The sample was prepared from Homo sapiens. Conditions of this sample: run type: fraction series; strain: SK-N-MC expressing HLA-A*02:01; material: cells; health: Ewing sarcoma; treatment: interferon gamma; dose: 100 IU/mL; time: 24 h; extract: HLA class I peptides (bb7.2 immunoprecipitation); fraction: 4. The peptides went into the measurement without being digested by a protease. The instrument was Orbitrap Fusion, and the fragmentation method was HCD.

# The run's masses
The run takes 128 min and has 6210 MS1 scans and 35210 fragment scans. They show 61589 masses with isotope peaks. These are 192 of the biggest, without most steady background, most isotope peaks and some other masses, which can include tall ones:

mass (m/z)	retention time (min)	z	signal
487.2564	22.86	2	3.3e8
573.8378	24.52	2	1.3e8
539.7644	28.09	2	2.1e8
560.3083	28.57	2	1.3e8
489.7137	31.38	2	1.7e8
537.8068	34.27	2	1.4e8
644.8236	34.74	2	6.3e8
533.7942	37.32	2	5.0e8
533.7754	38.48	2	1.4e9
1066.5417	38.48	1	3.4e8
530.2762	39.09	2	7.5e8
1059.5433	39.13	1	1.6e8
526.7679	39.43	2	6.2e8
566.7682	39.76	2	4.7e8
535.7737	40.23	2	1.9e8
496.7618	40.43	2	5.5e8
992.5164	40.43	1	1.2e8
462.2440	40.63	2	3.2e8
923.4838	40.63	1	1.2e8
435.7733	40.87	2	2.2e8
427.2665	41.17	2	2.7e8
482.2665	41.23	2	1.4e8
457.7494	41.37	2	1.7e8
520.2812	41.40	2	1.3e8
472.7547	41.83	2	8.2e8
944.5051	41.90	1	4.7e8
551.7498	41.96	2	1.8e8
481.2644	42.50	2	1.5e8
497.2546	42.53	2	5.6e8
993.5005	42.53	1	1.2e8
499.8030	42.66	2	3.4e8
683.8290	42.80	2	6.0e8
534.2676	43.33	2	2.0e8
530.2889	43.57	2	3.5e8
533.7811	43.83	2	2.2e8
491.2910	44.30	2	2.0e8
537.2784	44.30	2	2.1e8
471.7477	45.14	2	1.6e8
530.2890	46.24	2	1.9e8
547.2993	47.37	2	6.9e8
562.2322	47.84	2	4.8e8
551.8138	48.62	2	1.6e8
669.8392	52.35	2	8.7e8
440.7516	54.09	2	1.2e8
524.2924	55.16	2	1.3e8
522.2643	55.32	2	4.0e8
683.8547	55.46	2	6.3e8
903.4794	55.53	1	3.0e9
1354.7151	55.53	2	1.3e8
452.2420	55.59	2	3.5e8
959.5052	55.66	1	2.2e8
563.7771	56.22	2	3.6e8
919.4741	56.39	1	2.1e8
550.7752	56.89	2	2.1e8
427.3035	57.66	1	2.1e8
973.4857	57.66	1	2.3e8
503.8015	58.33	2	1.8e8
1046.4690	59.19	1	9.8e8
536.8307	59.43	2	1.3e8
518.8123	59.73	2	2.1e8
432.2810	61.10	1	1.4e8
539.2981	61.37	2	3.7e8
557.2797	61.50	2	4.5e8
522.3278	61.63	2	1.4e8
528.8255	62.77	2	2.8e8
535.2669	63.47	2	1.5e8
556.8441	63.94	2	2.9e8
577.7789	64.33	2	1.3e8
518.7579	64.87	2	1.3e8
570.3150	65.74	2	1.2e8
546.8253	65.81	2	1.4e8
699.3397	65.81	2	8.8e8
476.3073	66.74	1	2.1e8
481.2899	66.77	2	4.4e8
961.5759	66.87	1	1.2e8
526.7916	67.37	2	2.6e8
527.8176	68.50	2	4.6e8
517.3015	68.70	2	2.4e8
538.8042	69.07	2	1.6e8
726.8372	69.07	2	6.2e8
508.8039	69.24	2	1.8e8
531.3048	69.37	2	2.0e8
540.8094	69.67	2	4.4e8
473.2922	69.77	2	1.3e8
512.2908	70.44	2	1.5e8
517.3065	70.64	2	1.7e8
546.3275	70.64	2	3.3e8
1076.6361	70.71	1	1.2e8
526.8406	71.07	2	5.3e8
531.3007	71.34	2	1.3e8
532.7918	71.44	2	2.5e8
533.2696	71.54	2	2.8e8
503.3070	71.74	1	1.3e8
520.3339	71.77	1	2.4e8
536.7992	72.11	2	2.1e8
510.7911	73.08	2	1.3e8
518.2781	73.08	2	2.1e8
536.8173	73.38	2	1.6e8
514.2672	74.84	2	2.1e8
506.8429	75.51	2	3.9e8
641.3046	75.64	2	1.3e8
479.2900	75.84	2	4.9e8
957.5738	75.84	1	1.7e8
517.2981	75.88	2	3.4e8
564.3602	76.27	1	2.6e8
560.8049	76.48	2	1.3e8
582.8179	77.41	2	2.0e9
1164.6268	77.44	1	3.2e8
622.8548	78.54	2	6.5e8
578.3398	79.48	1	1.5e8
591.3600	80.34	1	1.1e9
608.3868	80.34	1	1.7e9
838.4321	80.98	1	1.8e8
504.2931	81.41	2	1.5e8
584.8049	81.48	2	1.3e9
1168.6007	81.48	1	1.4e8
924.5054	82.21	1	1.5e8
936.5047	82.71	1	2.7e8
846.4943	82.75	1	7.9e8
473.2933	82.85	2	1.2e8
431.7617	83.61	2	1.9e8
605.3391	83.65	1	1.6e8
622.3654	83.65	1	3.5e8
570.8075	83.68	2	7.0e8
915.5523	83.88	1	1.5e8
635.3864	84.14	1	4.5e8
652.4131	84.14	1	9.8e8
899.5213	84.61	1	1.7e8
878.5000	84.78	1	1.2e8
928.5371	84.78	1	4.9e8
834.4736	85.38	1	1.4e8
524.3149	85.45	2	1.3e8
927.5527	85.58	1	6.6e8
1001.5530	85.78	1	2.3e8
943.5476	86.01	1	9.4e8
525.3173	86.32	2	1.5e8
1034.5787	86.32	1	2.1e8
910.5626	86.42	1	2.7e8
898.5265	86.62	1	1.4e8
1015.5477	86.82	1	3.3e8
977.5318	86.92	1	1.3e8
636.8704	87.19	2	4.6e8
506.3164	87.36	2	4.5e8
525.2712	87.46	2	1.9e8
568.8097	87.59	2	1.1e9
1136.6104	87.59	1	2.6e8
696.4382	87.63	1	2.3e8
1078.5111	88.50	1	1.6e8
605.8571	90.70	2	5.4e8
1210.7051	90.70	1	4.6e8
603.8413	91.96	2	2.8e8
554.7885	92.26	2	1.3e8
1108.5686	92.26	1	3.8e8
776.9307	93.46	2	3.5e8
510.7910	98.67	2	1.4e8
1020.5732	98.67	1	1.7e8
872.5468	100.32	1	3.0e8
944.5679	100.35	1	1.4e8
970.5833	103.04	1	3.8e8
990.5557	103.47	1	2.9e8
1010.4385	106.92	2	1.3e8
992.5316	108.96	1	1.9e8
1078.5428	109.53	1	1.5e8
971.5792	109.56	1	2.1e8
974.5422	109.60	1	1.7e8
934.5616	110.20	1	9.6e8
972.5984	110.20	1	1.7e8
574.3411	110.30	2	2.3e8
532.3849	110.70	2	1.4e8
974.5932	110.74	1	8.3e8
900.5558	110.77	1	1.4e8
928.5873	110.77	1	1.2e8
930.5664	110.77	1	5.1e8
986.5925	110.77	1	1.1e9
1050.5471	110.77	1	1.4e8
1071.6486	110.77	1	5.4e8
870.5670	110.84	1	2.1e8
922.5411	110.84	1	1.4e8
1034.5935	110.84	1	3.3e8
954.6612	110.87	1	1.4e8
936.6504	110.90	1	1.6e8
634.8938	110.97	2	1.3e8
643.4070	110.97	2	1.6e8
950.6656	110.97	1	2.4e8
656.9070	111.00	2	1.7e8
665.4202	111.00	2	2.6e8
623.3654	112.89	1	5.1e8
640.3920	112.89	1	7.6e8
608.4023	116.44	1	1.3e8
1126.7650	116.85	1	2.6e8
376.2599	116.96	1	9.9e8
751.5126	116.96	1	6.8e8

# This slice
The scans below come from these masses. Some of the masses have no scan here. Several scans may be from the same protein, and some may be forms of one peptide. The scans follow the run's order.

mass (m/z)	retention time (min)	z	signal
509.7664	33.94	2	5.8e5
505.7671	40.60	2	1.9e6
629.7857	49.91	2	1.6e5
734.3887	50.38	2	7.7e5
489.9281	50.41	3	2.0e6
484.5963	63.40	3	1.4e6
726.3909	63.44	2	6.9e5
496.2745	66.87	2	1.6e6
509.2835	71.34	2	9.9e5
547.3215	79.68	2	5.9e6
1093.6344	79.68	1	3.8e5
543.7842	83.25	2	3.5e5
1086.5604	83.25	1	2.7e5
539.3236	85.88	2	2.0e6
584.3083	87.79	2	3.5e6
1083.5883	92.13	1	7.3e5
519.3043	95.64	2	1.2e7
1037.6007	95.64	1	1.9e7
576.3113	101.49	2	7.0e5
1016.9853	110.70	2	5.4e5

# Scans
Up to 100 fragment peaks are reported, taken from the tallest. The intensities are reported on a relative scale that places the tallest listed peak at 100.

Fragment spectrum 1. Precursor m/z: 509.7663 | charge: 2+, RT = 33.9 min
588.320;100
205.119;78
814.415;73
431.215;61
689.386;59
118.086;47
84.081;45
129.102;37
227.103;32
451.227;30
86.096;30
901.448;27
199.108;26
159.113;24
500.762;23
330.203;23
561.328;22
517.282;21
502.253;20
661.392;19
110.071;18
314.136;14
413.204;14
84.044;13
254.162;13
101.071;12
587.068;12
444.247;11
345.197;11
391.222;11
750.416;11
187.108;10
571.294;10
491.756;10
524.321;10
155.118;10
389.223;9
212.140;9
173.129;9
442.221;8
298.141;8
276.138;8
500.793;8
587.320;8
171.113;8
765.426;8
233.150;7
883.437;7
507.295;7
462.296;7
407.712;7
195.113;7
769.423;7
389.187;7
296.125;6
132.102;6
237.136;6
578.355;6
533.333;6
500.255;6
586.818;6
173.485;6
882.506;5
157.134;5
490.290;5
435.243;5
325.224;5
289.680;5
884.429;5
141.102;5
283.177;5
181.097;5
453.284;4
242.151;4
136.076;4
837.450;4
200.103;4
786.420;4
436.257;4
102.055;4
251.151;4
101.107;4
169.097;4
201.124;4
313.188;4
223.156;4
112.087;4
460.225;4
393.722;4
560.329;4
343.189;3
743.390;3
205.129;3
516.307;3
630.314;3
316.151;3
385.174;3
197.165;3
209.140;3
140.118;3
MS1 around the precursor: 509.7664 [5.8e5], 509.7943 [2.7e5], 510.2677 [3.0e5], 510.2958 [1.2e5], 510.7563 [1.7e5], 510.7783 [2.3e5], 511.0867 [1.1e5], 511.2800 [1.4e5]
Interpretation: KM(+15.99)LQAPESV (almost certain, 99%)
Source protein: Nucleoside diphosphate kinase, mitochondrial (NME4, O00746)
Identified fragments:
| m/z | ion |
|---|---|
| 84.044 | Imm-E-H2O |
| 84.081 | Imm-K-NH3 |
| 86.096 | Imm-L/I |
| 101.071 | Imm-Q |
| 101.107 | a1 |
| 102.055 | Imm-E |
| 118.086 | y1 |
| 141.102 | internal AP-CO |
| 169.097 | internal AP |
| 187.108 | y2-H2O |
| 199.108 | internal PE-CO |
| 200.103 | internal QA |
| 205.119 | y2 |
| 212.140 | b2-CH4SO |
| 227.103 | internal PE |
| 242.151 | internal LQ |
| 276.138 | b2 |
| 296.125 | internal PES-H2O |
| 298.141 | internal APE |
| 313.188 | internal LQA |
| 314.136 | internal PES |
| 316.151 | y3-H2O |
| 325.224 | b3-CH4SO |
| 343.189 | b6²⁺ |
| 385.174 | internal APES |
| 389.187 | internal M(+15.99)LQ |
| 389.223 | b3 |
| 407.712 | b7²⁺ |
| 413.204 | y4-H2O |
| 431.215 | y4 |
| 442.221 | b8-H2O²⁺ |
| 451.227 | b8²⁺ |
| 453.284 | b4-CH4SO |
| 460.225 | internal M(+15.99)LQA |
| 500.255 | b4-NH3 |
| 500.762 | parent-H2O²⁺ |
| 502.253 | y5 |
| 517.282 | b4 |
| 524.321 | b5-CH4SO |
| 571.294 | b5-NH3 |
| 588.320 | b5 |
| 630.314 | y6 |
| 743.390 | y7 |
| 750.416 | b7-CH4SO |
| 786.420 | a7 |
| 814.415 | b7 |
| 837.450 | b8-CH4SO |
| 883.437 | b8-H2O |
| 884.429 | b8-NH3 |
| 901.448 | b8 |
Further peaks fit a co-eluting peptide: RPHVAQPTL/2 at m/z 509.79, with y1 132.102, y2 233.150, b2 254.162, y3 330.203, b3 391.222, b4 490.290, b5 561.328, b6 689.386, y7 765.426

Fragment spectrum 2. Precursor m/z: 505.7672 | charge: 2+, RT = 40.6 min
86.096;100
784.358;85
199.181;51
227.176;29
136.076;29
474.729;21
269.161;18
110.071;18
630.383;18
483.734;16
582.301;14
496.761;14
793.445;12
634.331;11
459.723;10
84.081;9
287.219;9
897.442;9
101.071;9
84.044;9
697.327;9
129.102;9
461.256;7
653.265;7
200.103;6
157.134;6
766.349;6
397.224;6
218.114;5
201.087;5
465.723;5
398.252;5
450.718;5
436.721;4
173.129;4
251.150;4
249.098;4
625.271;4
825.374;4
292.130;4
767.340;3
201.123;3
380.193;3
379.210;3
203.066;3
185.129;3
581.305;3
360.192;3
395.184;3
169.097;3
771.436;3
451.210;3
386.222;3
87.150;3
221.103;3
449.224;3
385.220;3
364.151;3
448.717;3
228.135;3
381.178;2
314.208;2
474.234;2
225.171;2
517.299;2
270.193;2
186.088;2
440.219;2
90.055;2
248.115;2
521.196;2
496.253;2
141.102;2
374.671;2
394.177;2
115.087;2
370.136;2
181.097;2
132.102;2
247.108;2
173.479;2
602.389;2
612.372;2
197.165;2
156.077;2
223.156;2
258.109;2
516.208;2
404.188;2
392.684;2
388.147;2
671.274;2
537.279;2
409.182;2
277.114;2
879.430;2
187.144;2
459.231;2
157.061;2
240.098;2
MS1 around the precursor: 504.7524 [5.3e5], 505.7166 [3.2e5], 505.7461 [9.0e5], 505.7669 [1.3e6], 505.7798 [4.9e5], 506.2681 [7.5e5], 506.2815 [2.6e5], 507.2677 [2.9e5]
Interpretation: LLSDGQQHL (almost certain, 99%)
Source protein: Centromere-associated protein E (CENPE, Q02224)
Identified fragments:
| m/z | ion |
|---|---|
| 84.044 | Imm-Q-NH3 |
| 86.096 | Imm-L/I |
| 101.071 | Imm-Q |
| 110.071 | Imm-H |
| 132.102 | y1 |
| 173.129 | internal LS-CO |
| 186.088 | internal GQ |
| 199.181 | a2 |
| 201.123 | internal LS |
| 203.066 | internal SD |
| 227.176 | b2 |
| 251.150 | y2-H2O |
| 269.161 | y2 |
| 314.208 | b3 |
| 379.210 | y3-H2O |
| 380.193 | y3-NH3 |
| 388.147 | internal SDGQ |
| 392.684 | y7²⁺ |
| 397.224 | y3 |
| 440.219 | b8²⁺ |
| 449.224 | y8²⁺ |
| 496.761 | parent-H2O²⁺ |
| 582.301 | y5 |
| 697.327 | y6 |
| 766.349 | y7-H2O |
| 767.340 | y7-NH3 |
| 784.358 | y7 |
| 879.430 | b8 |
| 897.442 | y8 |
Further peaks fit a co-eluting peptide: KISSTLYQA/2 at m/z 505.78, with y1 90.055, y2 218.114, y3 381.178, b5 517.299, b6 630.383, b7 793.445

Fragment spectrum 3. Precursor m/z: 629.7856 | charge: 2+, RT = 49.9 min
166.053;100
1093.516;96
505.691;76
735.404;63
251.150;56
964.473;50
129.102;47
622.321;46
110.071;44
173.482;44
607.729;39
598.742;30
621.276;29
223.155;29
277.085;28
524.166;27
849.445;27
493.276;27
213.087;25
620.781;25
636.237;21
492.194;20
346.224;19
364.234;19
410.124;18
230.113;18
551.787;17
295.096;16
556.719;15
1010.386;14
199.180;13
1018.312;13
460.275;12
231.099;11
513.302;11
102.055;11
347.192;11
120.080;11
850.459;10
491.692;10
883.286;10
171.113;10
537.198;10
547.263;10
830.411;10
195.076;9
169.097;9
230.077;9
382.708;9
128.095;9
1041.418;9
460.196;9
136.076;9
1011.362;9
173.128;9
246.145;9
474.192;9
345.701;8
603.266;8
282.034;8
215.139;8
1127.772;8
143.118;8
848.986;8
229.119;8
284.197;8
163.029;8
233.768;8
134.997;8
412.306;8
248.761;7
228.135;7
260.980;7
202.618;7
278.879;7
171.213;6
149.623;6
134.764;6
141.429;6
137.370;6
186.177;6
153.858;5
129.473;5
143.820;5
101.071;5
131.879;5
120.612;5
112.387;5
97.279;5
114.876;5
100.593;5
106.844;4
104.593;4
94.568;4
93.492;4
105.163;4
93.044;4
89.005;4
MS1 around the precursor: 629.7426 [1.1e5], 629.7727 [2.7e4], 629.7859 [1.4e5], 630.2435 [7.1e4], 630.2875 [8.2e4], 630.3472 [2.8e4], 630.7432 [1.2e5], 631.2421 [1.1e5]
Interpretation: HLIEEINDEM(+15.99) (almost certain, 99%)
Source protein: Protein mono-ADP-ribosyltransferase PARP14 (PARP14, Q460N5)
Identified fragments:
| m/z | ion |
|---|---|
| 102.055 | Imm-E |
| 110.071 | Imm-H |
| 166.053 | y1 |
| 223.155 | a2 |
| 228.135 | internal IN |
| 230.077 | internal ND |
| 231.099 | y2-CH4SO |
| 251.150 | b2 |
| 277.085 | y2-H2O |
| 295.096 | y2 |
| 346.224 | b3-H2O |
| 364.234 | b3 |
| 410.124 | y3 |
| 493.276 | b4 |
| 524.166 | y4 |
| 547.263 | b9²⁺ |
| 620.781 | parent-H2O²⁺ |
| 621.276 | parent-NH3²⁺ |
| 622.321 | b5 |
| 735.404 | b6 |
| 849.445 | b7 |
| 964.473 | b8 |
| 1093.516 | b9 |

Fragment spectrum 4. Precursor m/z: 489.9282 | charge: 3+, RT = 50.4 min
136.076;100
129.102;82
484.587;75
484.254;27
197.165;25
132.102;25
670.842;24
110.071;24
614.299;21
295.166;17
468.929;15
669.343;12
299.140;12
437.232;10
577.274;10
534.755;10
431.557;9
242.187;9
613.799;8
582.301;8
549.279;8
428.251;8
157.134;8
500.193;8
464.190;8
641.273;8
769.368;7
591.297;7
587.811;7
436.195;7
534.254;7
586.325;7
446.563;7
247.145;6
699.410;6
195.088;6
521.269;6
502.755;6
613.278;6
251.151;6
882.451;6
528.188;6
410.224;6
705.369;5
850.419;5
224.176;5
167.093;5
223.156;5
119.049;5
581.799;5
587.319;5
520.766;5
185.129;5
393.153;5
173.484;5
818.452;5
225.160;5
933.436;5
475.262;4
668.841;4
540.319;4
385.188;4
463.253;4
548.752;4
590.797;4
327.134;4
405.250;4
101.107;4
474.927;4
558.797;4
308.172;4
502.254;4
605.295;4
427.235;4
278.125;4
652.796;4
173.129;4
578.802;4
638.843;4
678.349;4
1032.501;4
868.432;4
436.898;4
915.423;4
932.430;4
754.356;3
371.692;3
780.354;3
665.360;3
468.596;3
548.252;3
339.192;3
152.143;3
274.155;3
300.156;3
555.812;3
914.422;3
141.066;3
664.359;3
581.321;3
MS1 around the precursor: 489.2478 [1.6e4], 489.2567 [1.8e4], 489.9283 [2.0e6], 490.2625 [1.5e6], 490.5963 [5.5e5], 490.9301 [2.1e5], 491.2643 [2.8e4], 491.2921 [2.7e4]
Interpretation: KIADM(+15.99)GHLKYYL (almost certain, 99%)
Source protein: Proliferating cell nuclear antigen (PCNA, P12004)
Identified fragments:
| m/z | ion |
|---|---|
| 101.107 | a1 |
| 110.071 | Imm-H |
| 132.102 | y1 |
| 136.076 | Imm-Y |
| 224.176 | b2-H2O |
| 225.160 | b2-NH3 |
| 242.187 | b2 |
| 295.166 | y2 |
| 300.156 | internal IAD |
| 308.172 | internal GHL |
| 385.188 | b7²⁺ |
| 405.250 | internal LKY |
| 410.224 | y6-NH3²⁺ |
| 428.251 | b4 |
| 468.596 | parent-CH4SO³⁺ |
| 484.254 | parent-NH3³⁺ |
| 520.766 | y8²⁺ |
| 521.269 | y8²⁺ isotope |
| 581.799 | y10-CH4SO²⁺ |
| 586.325 | y4 |
| 613.799 | y10²⁺ |
| 614.299 | b6-H2O |
| 668.841 | b11²⁺ |
| 699.410 | y5 |
| 705.369 | b7-CH4SO |
| 769.368 | b7 |
| 818.452 | b8-CH4SO |
| 882.451 | b8 |

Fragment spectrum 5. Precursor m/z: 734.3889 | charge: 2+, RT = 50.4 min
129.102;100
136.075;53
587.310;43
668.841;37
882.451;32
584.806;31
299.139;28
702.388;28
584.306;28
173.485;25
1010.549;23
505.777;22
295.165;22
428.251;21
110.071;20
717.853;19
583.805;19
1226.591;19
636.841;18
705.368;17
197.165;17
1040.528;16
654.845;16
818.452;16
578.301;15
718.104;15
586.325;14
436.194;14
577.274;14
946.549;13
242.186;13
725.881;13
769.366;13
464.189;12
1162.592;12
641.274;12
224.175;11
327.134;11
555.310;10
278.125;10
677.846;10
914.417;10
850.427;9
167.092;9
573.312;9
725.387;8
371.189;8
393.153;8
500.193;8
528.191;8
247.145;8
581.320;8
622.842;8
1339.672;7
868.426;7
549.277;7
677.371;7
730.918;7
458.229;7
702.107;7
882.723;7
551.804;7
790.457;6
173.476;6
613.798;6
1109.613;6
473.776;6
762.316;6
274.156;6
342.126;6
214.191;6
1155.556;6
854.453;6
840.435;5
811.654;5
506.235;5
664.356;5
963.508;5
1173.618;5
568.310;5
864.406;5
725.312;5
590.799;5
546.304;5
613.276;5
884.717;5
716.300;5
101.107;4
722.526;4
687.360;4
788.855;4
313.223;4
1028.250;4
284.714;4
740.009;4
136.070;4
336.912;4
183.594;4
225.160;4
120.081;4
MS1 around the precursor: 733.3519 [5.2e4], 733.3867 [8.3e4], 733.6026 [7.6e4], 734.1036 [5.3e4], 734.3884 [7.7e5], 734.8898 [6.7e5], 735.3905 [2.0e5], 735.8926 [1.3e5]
The same neutral mass as scan 4, in a different charge state and at about the same time. Shared peaks include scan 4's b2, b4, b7, b8, b11²⁺, y2, y4 and y10²⁺.
Interpretation: KIADM(+15.99)GHLKYYL (almost certain, 99%)
Source protein: Proliferating cell nuclear antigen (PCNA, P12004)
Identified fragments:
| m/z | ion |
|---|---|
| 101.107 | a1 |
| 110.071 | Imm-H |
| 136.075 | Imm-Y |
| 214.191 | a2 |
| 224.175 | b2-H2O |
| 225.160 | b2-NH3 |
| 242.186 | b2 |
| 295.165 | y2 |
| 313.223 | b3 |
| 342.126 | internal M(+15.99)GH |
| 428.251 | b4 |
| 458.229 | y3 |
| 505.777 | b9²⁺ |
| 568.310 | y4-H2O |
| 578.301 | b10-H2O²⁺ |
| 586.325 | y4 |
| 587.310 | b10²⁺ |
| 613.798 | y10²⁺ |
| 668.841 | b11²⁺ |
| 702.388 | parent-CH4SO²⁺ |
| 705.368 | b7-CH4SO |
| 725.387 | parent-H2O²⁺ |
| 725.881 | parent-NH3²⁺ |
| 769.366 | b7 |
| 818.452 | b8-CH4SO |
| 854.453 | a8 |
| 882.451 | b8 |
| 946.549 | b9-CH4SO |
| 1010.549 | b9 |
| 1040.528 | y8 |
| 1109.613 | b10-CH4SO |
| 1155.556 | y9 |
| 1162.592 | y10-CH4SO |
| 1173.618 | b10 |
| 1226.591 | y10 |
| 1339.672 | y11 |

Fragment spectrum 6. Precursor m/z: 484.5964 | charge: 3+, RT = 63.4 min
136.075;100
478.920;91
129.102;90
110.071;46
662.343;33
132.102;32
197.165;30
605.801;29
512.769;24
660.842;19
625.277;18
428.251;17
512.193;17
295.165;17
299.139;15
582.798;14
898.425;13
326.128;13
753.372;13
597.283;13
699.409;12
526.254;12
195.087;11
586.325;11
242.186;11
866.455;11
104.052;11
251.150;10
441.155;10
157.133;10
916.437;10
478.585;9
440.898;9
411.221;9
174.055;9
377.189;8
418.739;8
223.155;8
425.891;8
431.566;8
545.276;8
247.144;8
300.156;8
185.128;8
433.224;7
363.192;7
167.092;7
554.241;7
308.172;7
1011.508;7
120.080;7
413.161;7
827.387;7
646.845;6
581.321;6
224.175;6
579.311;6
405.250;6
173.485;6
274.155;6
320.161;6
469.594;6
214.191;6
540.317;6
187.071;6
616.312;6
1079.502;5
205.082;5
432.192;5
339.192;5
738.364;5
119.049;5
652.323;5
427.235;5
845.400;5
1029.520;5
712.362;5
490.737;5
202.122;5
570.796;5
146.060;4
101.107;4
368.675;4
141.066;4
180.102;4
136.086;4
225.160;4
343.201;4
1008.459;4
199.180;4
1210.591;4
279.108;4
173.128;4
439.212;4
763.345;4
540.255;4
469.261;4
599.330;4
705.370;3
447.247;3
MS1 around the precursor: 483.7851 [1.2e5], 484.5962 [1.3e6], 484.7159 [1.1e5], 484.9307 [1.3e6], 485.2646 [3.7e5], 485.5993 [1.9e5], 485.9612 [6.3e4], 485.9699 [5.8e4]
Compared with scan 4, the neutral mass is about 16.00 Da lighter. The peaks in common include scan 4's b2, b4, y1, y2, y4 and y5. Moved by the same mass, divided by the ion's charge: scan 4's b7 to 753.372, b7²⁺ to 377.189, b8 to 866.455, b11²⁺ to 660.842, y8²⁺ to 512.769.
Interpretation: KIADMGHLKYYL (almost certain, 98%)
Source protein: Proliferating cell nuclear antigen (PCNA, P12004)
Identified fragments:
| m/z | ion |
|---|---|
| 101.107 | a1 |
| 104.052 | Imm-M |
| 110.071 | Imm-H |
| 132.102 | y1 |
| 136.075 | Imm-Y |
| 157.133 | internal IA-CO |
| 167.092 | internal GH-CO |
| 185.128 | internal IA |
| 187.071 | internal AD |
| 195.087 | internal GH |
| 214.191 | a2 |
| 223.155 | internal HL-CO |
| 224.175 | b2-H2O |
| 225.160 | b2-NH3 |
| 242.186 | b2 |
| 251.150 | internal HL |
| 295.165 | y2 |
| 300.156 | internal IAD |
| 308.172 | internal GHL |
| 326.128 | internal MGH |
| 368.675 | b7-NH3²⁺ |
| 377.189 | b7²⁺ |
| 405.250 | internal LKY |
| 411.221 | b4-NH3 |
| 418.739 | y6²⁺ |
| 428.251 | b4 |
| 439.212 | internal MGHL |
| 441.155 | internal DMGH |
| 447.247 | y7²⁺ |
| 478.920 | parent-NH3³⁺ |
| 512.769 | y8²⁺ |
| 570.796 | b10-NH3²⁺ |
| 579.311 | b10²⁺ |
| 586.325 | y4 |
| 597.283 | y10-NH3²⁺ |
| 605.801 | y10²⁺ |
| 616.312 | b6 |
| 652.323 | b11-NH3²⁺ |
| 660.842 | b11²⁺ |
| 662.343 | y11²⁺ |
| 699.409 | y5 |
| 753.372 | b7 |
| 866.455 | b8 |
| 1210.591 | y10 |

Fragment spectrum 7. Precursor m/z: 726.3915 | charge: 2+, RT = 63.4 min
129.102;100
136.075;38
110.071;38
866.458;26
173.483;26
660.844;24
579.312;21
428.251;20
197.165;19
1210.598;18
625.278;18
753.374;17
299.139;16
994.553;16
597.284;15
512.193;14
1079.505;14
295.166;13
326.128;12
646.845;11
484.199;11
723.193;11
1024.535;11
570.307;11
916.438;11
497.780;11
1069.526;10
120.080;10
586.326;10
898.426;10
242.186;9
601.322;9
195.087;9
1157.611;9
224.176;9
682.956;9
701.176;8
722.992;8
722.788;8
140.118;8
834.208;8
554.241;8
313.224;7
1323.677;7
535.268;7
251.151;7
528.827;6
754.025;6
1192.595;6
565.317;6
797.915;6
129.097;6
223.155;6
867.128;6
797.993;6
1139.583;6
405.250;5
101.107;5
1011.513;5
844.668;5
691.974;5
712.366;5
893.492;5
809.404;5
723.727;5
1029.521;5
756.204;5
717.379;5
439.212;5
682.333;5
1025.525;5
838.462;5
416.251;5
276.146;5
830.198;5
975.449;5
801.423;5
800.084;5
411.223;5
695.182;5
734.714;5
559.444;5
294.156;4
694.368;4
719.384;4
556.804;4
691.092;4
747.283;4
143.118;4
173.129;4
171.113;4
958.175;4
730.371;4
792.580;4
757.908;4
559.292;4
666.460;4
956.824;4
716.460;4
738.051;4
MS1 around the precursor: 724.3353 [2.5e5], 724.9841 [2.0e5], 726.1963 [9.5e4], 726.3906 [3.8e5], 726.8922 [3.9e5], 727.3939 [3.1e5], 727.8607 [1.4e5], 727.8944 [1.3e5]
Same neutral mass as scan 6, in a different charge state and at about the same time. Recurring here: scan 6's b4, b7, b8, b10²⁺, b11²⁺, y2, y4 and y10.
Interpretation: KIADMGHLKYYL (almost certain, 99%)
Source protein: Proliferating cell nuclear antigen (PCNA, P12004)
Identified fragments:
| m/z | ion |
|---|---|
| 101.107 | a1 |
| 110.071 | Imm-H |
| 136.075 | Imm-Y |
| 224.176 | b2-H2O |
| 242.186 | b2 |
| 295.166 | y2 |
| 313.224 | b3 |
| 326.128 | internal MGH |
| 405.250 | internal LKY |
| 411.223 | b4-NH3 |
| 428.251 | b4 |
| 439.212 | internal MGHL |
| 497.780 | b9²⁺ |
| 559.292 | b5 |
| 570.307 | b10-H2O²⁺ |
| 579.312 | b10²⁺ |
| 586.326 | y4 |
| 597.284 | y10-NH3²⁺ |
| 660.844 | b11²⁺ |
| 717.379 | parent-H2O²⁺ |
| 753.374 | b7 |
| 838.462 | a8 |
| 866.458 | b8 |
| 893.492 | y7 |
| 994.553 | b9 |
| 1024.535 | y8 |
| 1157.611 | b10 |
| 1192.595 | y10-H2O |
| 1210.598 | y10 |
| 1323.677 | y11 |

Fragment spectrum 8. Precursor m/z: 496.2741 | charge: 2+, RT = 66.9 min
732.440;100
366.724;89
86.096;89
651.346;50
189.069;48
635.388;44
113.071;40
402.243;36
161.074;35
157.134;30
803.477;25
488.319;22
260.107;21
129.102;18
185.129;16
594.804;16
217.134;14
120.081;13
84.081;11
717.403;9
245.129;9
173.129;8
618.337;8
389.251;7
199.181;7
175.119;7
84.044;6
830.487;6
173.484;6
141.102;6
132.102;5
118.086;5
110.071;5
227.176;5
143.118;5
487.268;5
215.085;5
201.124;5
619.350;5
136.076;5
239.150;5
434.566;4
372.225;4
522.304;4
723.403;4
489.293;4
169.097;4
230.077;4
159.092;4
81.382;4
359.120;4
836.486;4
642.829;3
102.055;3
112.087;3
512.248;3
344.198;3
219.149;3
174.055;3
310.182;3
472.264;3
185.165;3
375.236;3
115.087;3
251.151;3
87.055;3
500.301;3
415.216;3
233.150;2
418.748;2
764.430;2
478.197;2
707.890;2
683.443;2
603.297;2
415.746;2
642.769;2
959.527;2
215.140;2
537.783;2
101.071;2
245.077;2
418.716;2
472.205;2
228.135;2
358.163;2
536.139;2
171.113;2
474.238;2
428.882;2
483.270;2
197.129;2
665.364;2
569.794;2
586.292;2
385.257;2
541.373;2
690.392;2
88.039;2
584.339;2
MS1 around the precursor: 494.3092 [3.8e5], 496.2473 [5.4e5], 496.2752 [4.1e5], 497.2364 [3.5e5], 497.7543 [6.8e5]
Interpretation: GMAPFVRTL (almost certain, 99%)
Source protein: Cytosolic carboxypeptidase-like protein 5 (AGBL5, Q8NDL9)
Identified fragments:
| m/z | ion |
|---|---|
| 86.096 | Imm-L/I |
| 112.087 | Imm-R-NH3 |
| 120.081 | Imm-F |
| 132.102 | y1 |
| 141.102 | internal AP-CO |
| 161.074 | a2 |
| 169.097 | internal AP |
| 189.069 | b2 |
| 215.140 | y2-H2O |
| 217.134 | internal PF-CO |
| 233.150 | y2 |
| 245.129 | internal PF |
| 260.107 | b3 |
| 344.198 | internal PFV |
| 366.724 | y6²⁺ |
| 372.225 | y3-NH3 |
| 389.251 | y3 |
| 402.243 | y7²⁺ |
| 487.268 | parent-H2O²⁺ |
| 488.319 | y4 |
| 500.301 | internal PFVR |
| 603.297 | b6 |
| 635.388 | y5 |
| 732.440 | y6 |
| 803.477 | y7 |

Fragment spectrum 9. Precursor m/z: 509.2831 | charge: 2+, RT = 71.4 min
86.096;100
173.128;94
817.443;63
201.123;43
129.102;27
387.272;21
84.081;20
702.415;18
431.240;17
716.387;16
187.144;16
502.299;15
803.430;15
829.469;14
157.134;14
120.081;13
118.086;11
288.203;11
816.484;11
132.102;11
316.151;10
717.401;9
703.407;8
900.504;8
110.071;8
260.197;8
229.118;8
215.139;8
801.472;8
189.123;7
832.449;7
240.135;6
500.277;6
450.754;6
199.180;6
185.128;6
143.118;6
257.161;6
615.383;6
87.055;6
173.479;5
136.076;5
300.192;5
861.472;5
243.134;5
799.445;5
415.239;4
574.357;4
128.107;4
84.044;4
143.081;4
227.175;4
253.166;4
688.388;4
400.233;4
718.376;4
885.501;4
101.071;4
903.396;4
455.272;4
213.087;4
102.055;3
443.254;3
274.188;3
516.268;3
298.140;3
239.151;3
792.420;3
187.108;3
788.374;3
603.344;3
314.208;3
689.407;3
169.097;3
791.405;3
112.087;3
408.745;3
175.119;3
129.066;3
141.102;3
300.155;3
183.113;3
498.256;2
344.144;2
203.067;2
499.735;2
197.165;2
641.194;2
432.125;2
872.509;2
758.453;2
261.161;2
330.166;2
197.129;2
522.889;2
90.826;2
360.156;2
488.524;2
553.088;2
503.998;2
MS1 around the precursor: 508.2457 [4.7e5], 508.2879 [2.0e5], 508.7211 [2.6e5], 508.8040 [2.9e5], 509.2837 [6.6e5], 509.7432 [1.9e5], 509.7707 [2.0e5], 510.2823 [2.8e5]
Interpretation: SLDSLDLRV (almost certain, 99%)
Source protein: Histone-lysine N-methyltransferase EHMT1 (EHMT1, Q9H9B1)
Identified fragments:
| m/z | ion |
|---|---|
| 86.096 | Imm-L/I |
| 112.087 | Imm-R-NH3 |
| 118.086 | y1 |
| 173.128 | a2 |
| 183.113 | b2-H2O |
| 201.123 | b2 |
| 203.067 | internal DS |
| 229.118 | internal LD |
| 257.161 | y2-NH3 |
| 274.188 | y2 |
| 298.140 | b3-H2O |
| 316.151 | b3 |
| 387.272 | y3 |
| 498.256 | b5-H2O |
| 500.277 | parent-H2O²⁺ |
| 502.299 | y4 |
| 516.268 | b5 |
| 615.383 | y5 |
| 702.415 | y6 |
| 817.443 | y7 |
Further peaks fit a co-eluting peptide: RLANFGGLAV/2 at m/z 509.30, with y2 189.123, b4 455.272, b7 716.387, b8 829.469, b9 900.504

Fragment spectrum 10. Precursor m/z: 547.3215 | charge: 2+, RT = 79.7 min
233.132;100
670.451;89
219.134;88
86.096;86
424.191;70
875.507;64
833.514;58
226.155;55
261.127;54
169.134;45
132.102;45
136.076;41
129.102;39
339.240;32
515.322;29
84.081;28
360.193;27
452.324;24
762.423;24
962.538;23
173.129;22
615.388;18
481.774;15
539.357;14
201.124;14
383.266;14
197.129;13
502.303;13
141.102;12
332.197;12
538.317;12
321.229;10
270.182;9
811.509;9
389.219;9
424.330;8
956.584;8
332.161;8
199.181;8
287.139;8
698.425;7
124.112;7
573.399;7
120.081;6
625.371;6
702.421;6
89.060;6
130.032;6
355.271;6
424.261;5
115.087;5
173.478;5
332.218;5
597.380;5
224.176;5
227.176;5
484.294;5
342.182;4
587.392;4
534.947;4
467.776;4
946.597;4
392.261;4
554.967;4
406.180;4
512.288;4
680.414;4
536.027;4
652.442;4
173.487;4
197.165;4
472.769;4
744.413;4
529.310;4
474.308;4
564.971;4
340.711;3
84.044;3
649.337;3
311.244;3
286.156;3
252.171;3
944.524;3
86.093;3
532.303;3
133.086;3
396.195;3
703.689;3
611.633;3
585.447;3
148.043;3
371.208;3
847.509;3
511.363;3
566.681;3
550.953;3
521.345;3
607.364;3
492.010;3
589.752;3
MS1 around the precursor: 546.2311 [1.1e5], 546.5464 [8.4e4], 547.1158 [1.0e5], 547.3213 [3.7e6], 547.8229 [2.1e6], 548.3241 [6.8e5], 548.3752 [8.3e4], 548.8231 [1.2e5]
Interpretation: M(+15.99)LYPKLISL (almost certain, 99%)
Source protein: Cytosolic carboxypeptidase-like protein 5 (AGBL5, Q8NDL9)
Identified fragments:
| m/z | ion |
|---|---|
| 84.081 | Imm-K-NH3 |
| 86.096 | Imm-L/I |
| 132.102 | y1 |
| 136.076 | Imm-Y |
| 197.129 | b2-CH4SO |
| 199.181 | internal LI-CO |
| 201.124 | y2-H2O |
| 219.134 | y2 |
| 226.155 | internal PK |
| 227.176 | internal LI |
| 233.132 | a2 |
| 261.127 | b2 |
| 332.218 | y3 |
| 339.240 | internal PKL |
| 355.271 | internal KLI |
| 360.193 | b3-CH4SO |
| 389.219 | internal YPK |
| 396.195 | a3 |
| 406.180 | b3-H2O |
| 424.191 | b3 |
| 452.324 | internal PKLI |
| 472.769 | b8-H2O²⁺ |
| 481.774 | b8²⁺ |
| 502.303 | internal LYPK |
| 515.322 | parent-CH4SO²⁺ |
| 538.317 | parent-H2O²⁺ |
| 539.357 | internal PKLIS |
| 573.399 | y5 |
| 649.337 | b5 |
| 652.442 | y6-H2O |
| 670.451 | y6 |
| 698.425 | b6-CH4SO |
| 744.413 | b6-H2O |
| 762.423 | b6 |
| 811.509 | b7-CH4SO |
| 833.514 | y7 |
| 847.509 | a7 |
| 875.507 | b7 |
| 944.524 | b8-H2O |
| 946.597 | y8 |
| 962.538 | b8 |

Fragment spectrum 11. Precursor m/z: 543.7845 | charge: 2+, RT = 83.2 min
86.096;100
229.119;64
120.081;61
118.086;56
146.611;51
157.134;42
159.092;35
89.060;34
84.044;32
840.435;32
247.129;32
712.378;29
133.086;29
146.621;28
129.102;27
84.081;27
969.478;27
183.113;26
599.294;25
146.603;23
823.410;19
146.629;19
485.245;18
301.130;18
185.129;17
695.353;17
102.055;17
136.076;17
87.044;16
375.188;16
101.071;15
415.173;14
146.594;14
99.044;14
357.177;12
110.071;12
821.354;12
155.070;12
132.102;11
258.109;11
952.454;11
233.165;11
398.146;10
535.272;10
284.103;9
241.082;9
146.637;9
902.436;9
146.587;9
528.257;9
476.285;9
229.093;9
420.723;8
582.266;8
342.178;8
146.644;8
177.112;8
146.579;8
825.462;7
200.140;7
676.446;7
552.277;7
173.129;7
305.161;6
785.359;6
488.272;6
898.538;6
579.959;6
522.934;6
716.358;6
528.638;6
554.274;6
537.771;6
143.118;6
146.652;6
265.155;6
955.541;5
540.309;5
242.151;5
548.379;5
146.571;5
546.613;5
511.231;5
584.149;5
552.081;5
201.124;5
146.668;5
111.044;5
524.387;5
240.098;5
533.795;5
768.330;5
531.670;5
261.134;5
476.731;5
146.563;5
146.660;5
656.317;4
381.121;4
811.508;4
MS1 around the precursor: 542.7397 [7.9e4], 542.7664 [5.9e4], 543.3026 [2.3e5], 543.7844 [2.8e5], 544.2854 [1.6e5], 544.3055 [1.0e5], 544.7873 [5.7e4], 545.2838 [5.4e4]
Interpretation: AIWNNIQEV (almost certain, 99%)
Source protein: Anoctamin-6 (ANO6, Q4KMQ2)
Identified fragments:
| m/z | ion |
|---|---|
| 84.044 | Imm-E-H2O |
| 86.096 | Imm-L/I |
| 101.071 | Imm-Q |
| 102.055 | Imm-E |
| 118.086 | y1 |
| 157.134 | a2 |
| 159.092 | Imm-W |
| 185.129 | b2 |
| 229.093 | internal NN |
| 229.119 | y2-H2O |
| 240.098 | internal QE-H2O |
| 242.151 | internal IQ |
| 247.129 | y2 |
| 258.109 | internal QE |
| 301.130 | internal WN |
| 342.178 | internal NNI |
| 357.177 | y3-H2O |
| 375.188 | y3 |
| 415.173 | internal WNN |
| 488.272 | y4 |
| 528.257 | internal IWNN |
| 535.272 | parent-NH3²⁺ |
| 582.266 | b5-NH3 |
| 599.294 | b5 |
| 695.353 | b6-NH3 |
| 712.378 | b6 |
| 716.358 | y6 |
| 823.410 | b7-NH3 |
| 840.435 | b7 |
| 902.436 | y7 |
| 952.454 | b8-NH3 |
| 969.478 | b8 |

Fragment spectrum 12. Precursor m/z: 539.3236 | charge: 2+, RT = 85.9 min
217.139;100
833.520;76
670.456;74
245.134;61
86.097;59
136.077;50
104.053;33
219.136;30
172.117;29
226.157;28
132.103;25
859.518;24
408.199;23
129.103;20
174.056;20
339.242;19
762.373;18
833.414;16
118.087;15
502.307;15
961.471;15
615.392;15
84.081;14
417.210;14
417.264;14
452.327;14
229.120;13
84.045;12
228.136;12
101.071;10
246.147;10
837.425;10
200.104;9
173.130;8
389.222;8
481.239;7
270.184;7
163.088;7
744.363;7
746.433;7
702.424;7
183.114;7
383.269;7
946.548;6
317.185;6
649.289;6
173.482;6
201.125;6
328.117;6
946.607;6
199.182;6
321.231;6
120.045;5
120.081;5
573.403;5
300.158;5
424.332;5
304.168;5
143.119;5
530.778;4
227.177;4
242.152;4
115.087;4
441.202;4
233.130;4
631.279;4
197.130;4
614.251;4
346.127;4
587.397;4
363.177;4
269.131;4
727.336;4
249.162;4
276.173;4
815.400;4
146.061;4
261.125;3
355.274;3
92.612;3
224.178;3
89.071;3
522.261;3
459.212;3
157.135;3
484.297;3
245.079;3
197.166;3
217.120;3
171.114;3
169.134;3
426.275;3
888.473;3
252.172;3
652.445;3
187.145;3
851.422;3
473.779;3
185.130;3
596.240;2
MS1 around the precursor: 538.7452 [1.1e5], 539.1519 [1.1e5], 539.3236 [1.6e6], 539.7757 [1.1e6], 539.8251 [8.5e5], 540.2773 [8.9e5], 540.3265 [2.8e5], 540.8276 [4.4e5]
Compared with scan 10, the neutral mass is about 16.00 Da lighter. The peaks in common include scan 10's y1, y2, y5, y6, y7 and y8. Moved by the same mass: that scan's b2 to 245.134, b3 to 408.199, b6 to 746.433, b7 to 859.518, b8 to 946.548.
Interpretation: MLYPKLISL (almost certain, 99%)
Source protein: Cytosolic carboxypeptidase-like protein 5 (AGBL5, Q8NDL9)
Identified fragments:
| m/z | ion |
|---|---|
| 84.081 | Imm-K-NH3 |
| 86.097 | Imm-L/I |
| 104.053 | Imm-M |
| 132.103 | y1 |
| 136.077 | Imm-Y |
| 199.182 | internal LI-CO |
| 201.125 | y2-H2O |
| 217.139 | a2 |
| 219.136 | y2 |
| 226.157 | internal PK |
| 227.177 | internal LI |
| 233.130 | internal YP-CO |
| 245.134 | b2 |
| 261.125 | internal YP |
| 339.242 | internal PKL |
| 355.274 | internal KLI |
| 389.222 | internal YPK |
| 408.199 | b3 |
| 417.264 | y7²⁺ |
| 452.327 | internal PKLI |
| 473.779 | b8²⁺ |
| 502.307 | internal LYPK |
| 573.403 | y5 |
| 652.445 | y6-H2O |
| 670.456 | y6 |
| 746.433 | b6 |
| 833.520 | y7 |
| 859.518 | b7 |
| 946.548 | b8 |
| 946.607 | y8 |

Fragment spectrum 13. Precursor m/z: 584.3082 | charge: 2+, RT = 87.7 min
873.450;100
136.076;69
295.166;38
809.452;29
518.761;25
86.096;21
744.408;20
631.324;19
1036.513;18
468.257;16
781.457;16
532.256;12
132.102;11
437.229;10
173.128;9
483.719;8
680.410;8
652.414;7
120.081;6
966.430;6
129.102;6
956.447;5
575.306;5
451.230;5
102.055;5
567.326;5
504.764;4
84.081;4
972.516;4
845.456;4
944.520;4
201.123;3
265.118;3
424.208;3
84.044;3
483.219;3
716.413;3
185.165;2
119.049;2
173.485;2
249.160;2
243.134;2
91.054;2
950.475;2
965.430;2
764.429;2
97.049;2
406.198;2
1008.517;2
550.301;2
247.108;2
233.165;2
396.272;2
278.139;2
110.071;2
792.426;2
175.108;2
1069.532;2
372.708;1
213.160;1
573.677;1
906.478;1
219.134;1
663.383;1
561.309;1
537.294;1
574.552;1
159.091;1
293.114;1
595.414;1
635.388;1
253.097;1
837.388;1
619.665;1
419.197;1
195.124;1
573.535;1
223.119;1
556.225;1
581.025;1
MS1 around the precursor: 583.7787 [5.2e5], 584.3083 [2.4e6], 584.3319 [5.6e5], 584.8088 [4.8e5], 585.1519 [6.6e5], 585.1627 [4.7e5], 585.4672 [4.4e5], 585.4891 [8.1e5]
Interpretation: RM(+15.99)LDVLEYI (almost certain, 99%)
Source protein: Serine/threonine-protein kinase VRK2 (VRK2, Q86Y07)
Identified fragments:
| m/z | ion |
|---|---|
| 84.044 | Imm-E-H2O |
| 86.096 | Imm-L/I |
| 102.055 | Imm-E |
| 132.102 | y1 |
| 136.076 | Imm-Y |
| 185.165 | internal VL-CO |
| 213.160 | internal VL |
| 243.134 | internal LE |
| 265.118 | internal EY-CO |
| 293.114 | internal EY |
| 295.166 | y2 |
| 372.708 | b6²⁺ |
| 406.198 | y3-H2O |
| 424.208 | y3 |
| 437.229 | b7²⁺ |
| 468.257 | b4-CH4SO |
| 518.761 | b8²⁺ |
| 532.256 | b4 |
| 537.294 | y4 |
| 567.326 | b5-CH4SO |
| 575.306 | parent-H2O²⁺ |
| 631.324 | b5 |
| 680.410 | b6-CH4SO |
| 716.413 | a6 |
| 744.408 | b6 |
| 809.452 | b7-CH4SO |
| 845.456 | a7 |
| 873.450 | b7 |
| 972.516 | b8-CH4SO |
| 1008.517 | a8 |
| 1036.513 | b8 |

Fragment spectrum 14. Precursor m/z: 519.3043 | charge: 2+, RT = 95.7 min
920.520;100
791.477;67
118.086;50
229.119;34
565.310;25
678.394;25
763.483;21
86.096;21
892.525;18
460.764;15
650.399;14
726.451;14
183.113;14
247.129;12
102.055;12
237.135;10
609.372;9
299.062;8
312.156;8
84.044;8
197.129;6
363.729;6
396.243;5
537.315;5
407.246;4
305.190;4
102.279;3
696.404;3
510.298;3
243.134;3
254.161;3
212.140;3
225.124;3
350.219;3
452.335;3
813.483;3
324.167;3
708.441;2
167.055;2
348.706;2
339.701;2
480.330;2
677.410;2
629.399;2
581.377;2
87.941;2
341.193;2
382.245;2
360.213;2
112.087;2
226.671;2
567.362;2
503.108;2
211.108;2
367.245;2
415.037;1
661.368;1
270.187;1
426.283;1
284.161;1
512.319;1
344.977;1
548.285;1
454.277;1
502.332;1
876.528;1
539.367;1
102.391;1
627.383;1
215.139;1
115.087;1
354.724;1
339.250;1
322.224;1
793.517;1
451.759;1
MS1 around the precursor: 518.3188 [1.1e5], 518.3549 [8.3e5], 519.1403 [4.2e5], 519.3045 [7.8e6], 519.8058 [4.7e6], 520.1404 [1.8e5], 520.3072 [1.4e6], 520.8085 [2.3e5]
Interpretation: (-17.03)-QLSPRLLEV (almost certain, 99%)
Source protein: Protein mono-ADP-ribosyltransferase PARP14 (PARP14, Q460N5)
Identified fragments:
| m/z | ion |
|---|---|
| 84.044 | a1 |
| 86.096 | Imm-L/I |
| 102.055 | Imm-E |
| 112.087 | Imm-R-NH3 |
| 118.086 | y1 |
| 197.129 | a2 |
| 215.139 | internal LE-CO |
| 225.124 | b2 |
| 229.119 | y2-H2O |
| 243.134 | internal LE |
| 247.129 | y2 |
| 254.161 | internal PR |
| 284.161 | a3 |
| 312.156 | b3 |
| 339.701 | b6²⁺ |
| 341.193 | internal SPR |
| 354.724 | y6-H2O²⁺ |
| 360.213 | y3 |
| 363.729 | y6²⁺ |
| 367.245 | internal PRL |
| 396.243 | b7²⁺ |
| 407.246 | y7²⁺ |
| 451.759 | b8-H2O²⁺ |
| 454.277 | internal LSPR |
| 460.764 | b8²⁺ |
| 480.330 | internal PRLL |
| 510.298 | parent-H2O²⁺ |
| 512.319 | internal RLLE |
| 537.315 | a5 |
| 548.285 | b5-NH3 |
| 565.310 | b5 |
| 609.372 | internal PRLLE |
| 629.399 | y5 |
| 650.399 | a6 |
| 661.368 | b6-NH3 |
| 678.394 | b6 |
| 708.441 | y6-H2O |
| 726.451 | y6 |
| 763.483 | a7 |
| 791.477 | b7 |
| 813.483 | y7 |
| 892.525 | a8 |
| 920.520 | b8 |

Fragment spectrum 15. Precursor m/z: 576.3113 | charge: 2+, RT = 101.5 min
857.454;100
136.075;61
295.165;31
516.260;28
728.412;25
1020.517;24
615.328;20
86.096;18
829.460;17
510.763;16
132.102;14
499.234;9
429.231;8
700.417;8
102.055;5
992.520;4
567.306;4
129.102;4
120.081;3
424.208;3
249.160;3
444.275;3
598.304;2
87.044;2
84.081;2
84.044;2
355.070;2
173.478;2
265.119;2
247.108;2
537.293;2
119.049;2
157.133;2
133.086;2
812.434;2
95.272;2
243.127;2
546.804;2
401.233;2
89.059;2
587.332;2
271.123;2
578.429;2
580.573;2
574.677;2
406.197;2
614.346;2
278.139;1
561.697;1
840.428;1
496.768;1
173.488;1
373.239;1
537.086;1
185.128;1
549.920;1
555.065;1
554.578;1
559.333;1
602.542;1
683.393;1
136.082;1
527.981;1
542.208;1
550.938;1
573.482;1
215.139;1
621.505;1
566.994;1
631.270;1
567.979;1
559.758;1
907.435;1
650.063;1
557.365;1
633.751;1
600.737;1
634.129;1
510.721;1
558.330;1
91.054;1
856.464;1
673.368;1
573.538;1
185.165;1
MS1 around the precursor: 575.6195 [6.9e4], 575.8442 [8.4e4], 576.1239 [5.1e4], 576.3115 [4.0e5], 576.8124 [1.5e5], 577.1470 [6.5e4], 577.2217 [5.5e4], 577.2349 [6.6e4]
Against scan 13, the neutral mass is about 15.99 Da lighter. Recurring here: scan 13's y1, y2, y3 and y4. Moved by the same mass, divided by the ion's charge: that scan's b4 to 516.260, b5 to 615.328, b6 to 728.412, b7 to 857.454, b7²⁺ to 429.231.
Interpretation: RMLDVLEYI (almost certain, 99%)
Source protein: Serine/threonine-protein kinase VRK2 (VRK2, Q86Y07)
Identified fragments:
| m/z | ion |
|---|---|
| 84.044 | Imm-E-H2O |
| 86.096 | Imm-L/I |
| 102.055 | Imm-E |
| 132.102 | y1 |
| 136.075 | Imm-Y |
| 271.123 | b2-NH3 |
| 295.165 | y2 |
| 373.239 | a3 |
| 401.233 | b3 |
| 406.197 | y3-H2O |
| 424.208 | y3 |
| 429.231 | b7²⁺ |
| 499.234 | b4-NH3 |
| 510.763 | b8²⁺ |
| 516.260 | b4 |
| 537.293 | y4 |
| 567.306 | parent-H2O²⁺ |
| 587.332 | a5 |
| 598.304 | b5-NH3 |
| 615.328 | b5 |
| 700.417 | a6 |
| 728.412 | b6 |
| 829.460 | a7 |
| 840.428 | b7-NH3 |
| 857.454 | b7 |
| 992.520 | a8 |
| 1020.517 | b8 |

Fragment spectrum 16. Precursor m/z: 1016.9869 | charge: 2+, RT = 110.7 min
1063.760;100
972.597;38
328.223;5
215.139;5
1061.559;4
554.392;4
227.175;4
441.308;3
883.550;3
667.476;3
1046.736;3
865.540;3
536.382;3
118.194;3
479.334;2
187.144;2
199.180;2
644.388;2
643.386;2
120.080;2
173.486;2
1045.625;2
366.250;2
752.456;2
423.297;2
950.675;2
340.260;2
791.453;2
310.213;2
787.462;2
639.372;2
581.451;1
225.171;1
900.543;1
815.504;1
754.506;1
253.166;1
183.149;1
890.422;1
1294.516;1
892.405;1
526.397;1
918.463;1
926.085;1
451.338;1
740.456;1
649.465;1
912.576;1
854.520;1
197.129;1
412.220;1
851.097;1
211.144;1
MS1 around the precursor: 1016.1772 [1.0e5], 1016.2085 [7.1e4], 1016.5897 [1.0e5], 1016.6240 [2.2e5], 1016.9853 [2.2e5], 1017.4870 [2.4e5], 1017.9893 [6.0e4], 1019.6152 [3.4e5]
Interpretation: unassigned

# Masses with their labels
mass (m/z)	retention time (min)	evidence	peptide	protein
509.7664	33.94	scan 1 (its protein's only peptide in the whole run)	KM(+15.99)LQAPESV	NME4 (rests on one peptide)
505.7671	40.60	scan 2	LLSDGQQHL	CENPE
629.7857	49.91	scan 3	HLIEEINDEM(+15.99)	PARP14
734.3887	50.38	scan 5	KIADM(+15.99)GHLKYYL	PCNA
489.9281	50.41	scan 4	KIADM(+15.99)GHLKYYL	PCNA
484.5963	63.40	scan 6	KIADMGHLKYYL	PCNA
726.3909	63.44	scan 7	KIADMGHLKYYL	PCNA
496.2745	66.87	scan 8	GMAPFVRTL	AGBL5
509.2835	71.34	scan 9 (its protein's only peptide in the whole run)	SLDSLDLRV	EHMT1 (rests on one peptide)
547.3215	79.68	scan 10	M(+15.99)LYPKLISL	AGBL5
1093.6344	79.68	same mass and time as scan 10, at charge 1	M(+15.99)LYPKLISL	AGBL5
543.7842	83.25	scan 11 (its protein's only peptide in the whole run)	AIWNNIQEV	ANO6 (rests on one peptide)
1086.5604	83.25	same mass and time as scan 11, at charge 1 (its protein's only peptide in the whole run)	AIWNNIQEV	ANO6 (rests on one peptide)
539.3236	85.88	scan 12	MLYPKLISL	AGBL5
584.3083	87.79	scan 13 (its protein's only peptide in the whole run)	RM(+15.99)LDVLEYI	VRK2 (rests on one peptide)
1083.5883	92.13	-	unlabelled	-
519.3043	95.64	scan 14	(-17.03)-QLSPRLLEV	PARP14
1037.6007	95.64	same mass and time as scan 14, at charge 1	(-17.03)-QLSPRLLEV	PARP14
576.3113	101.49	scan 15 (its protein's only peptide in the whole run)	RMLDVLEYI	VRK2 (rests on one peptide)
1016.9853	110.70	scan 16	unlabelled	-

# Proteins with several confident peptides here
- Scans 3 and 14: 2 peptides of Protein mono-ADP-ribosyltransferase PARP14 (PARP14, Q460N5). These scans cover residues 218-226 and 339-348 of its 1801 residues.
- Scans 8, 10 and 12: 2 peptides of Cytosolic carboxypeptidase-like protein 5 (AGBL5, Q8NDL9). These scans cover residues 105-113 and 459-467 of its 886 residues.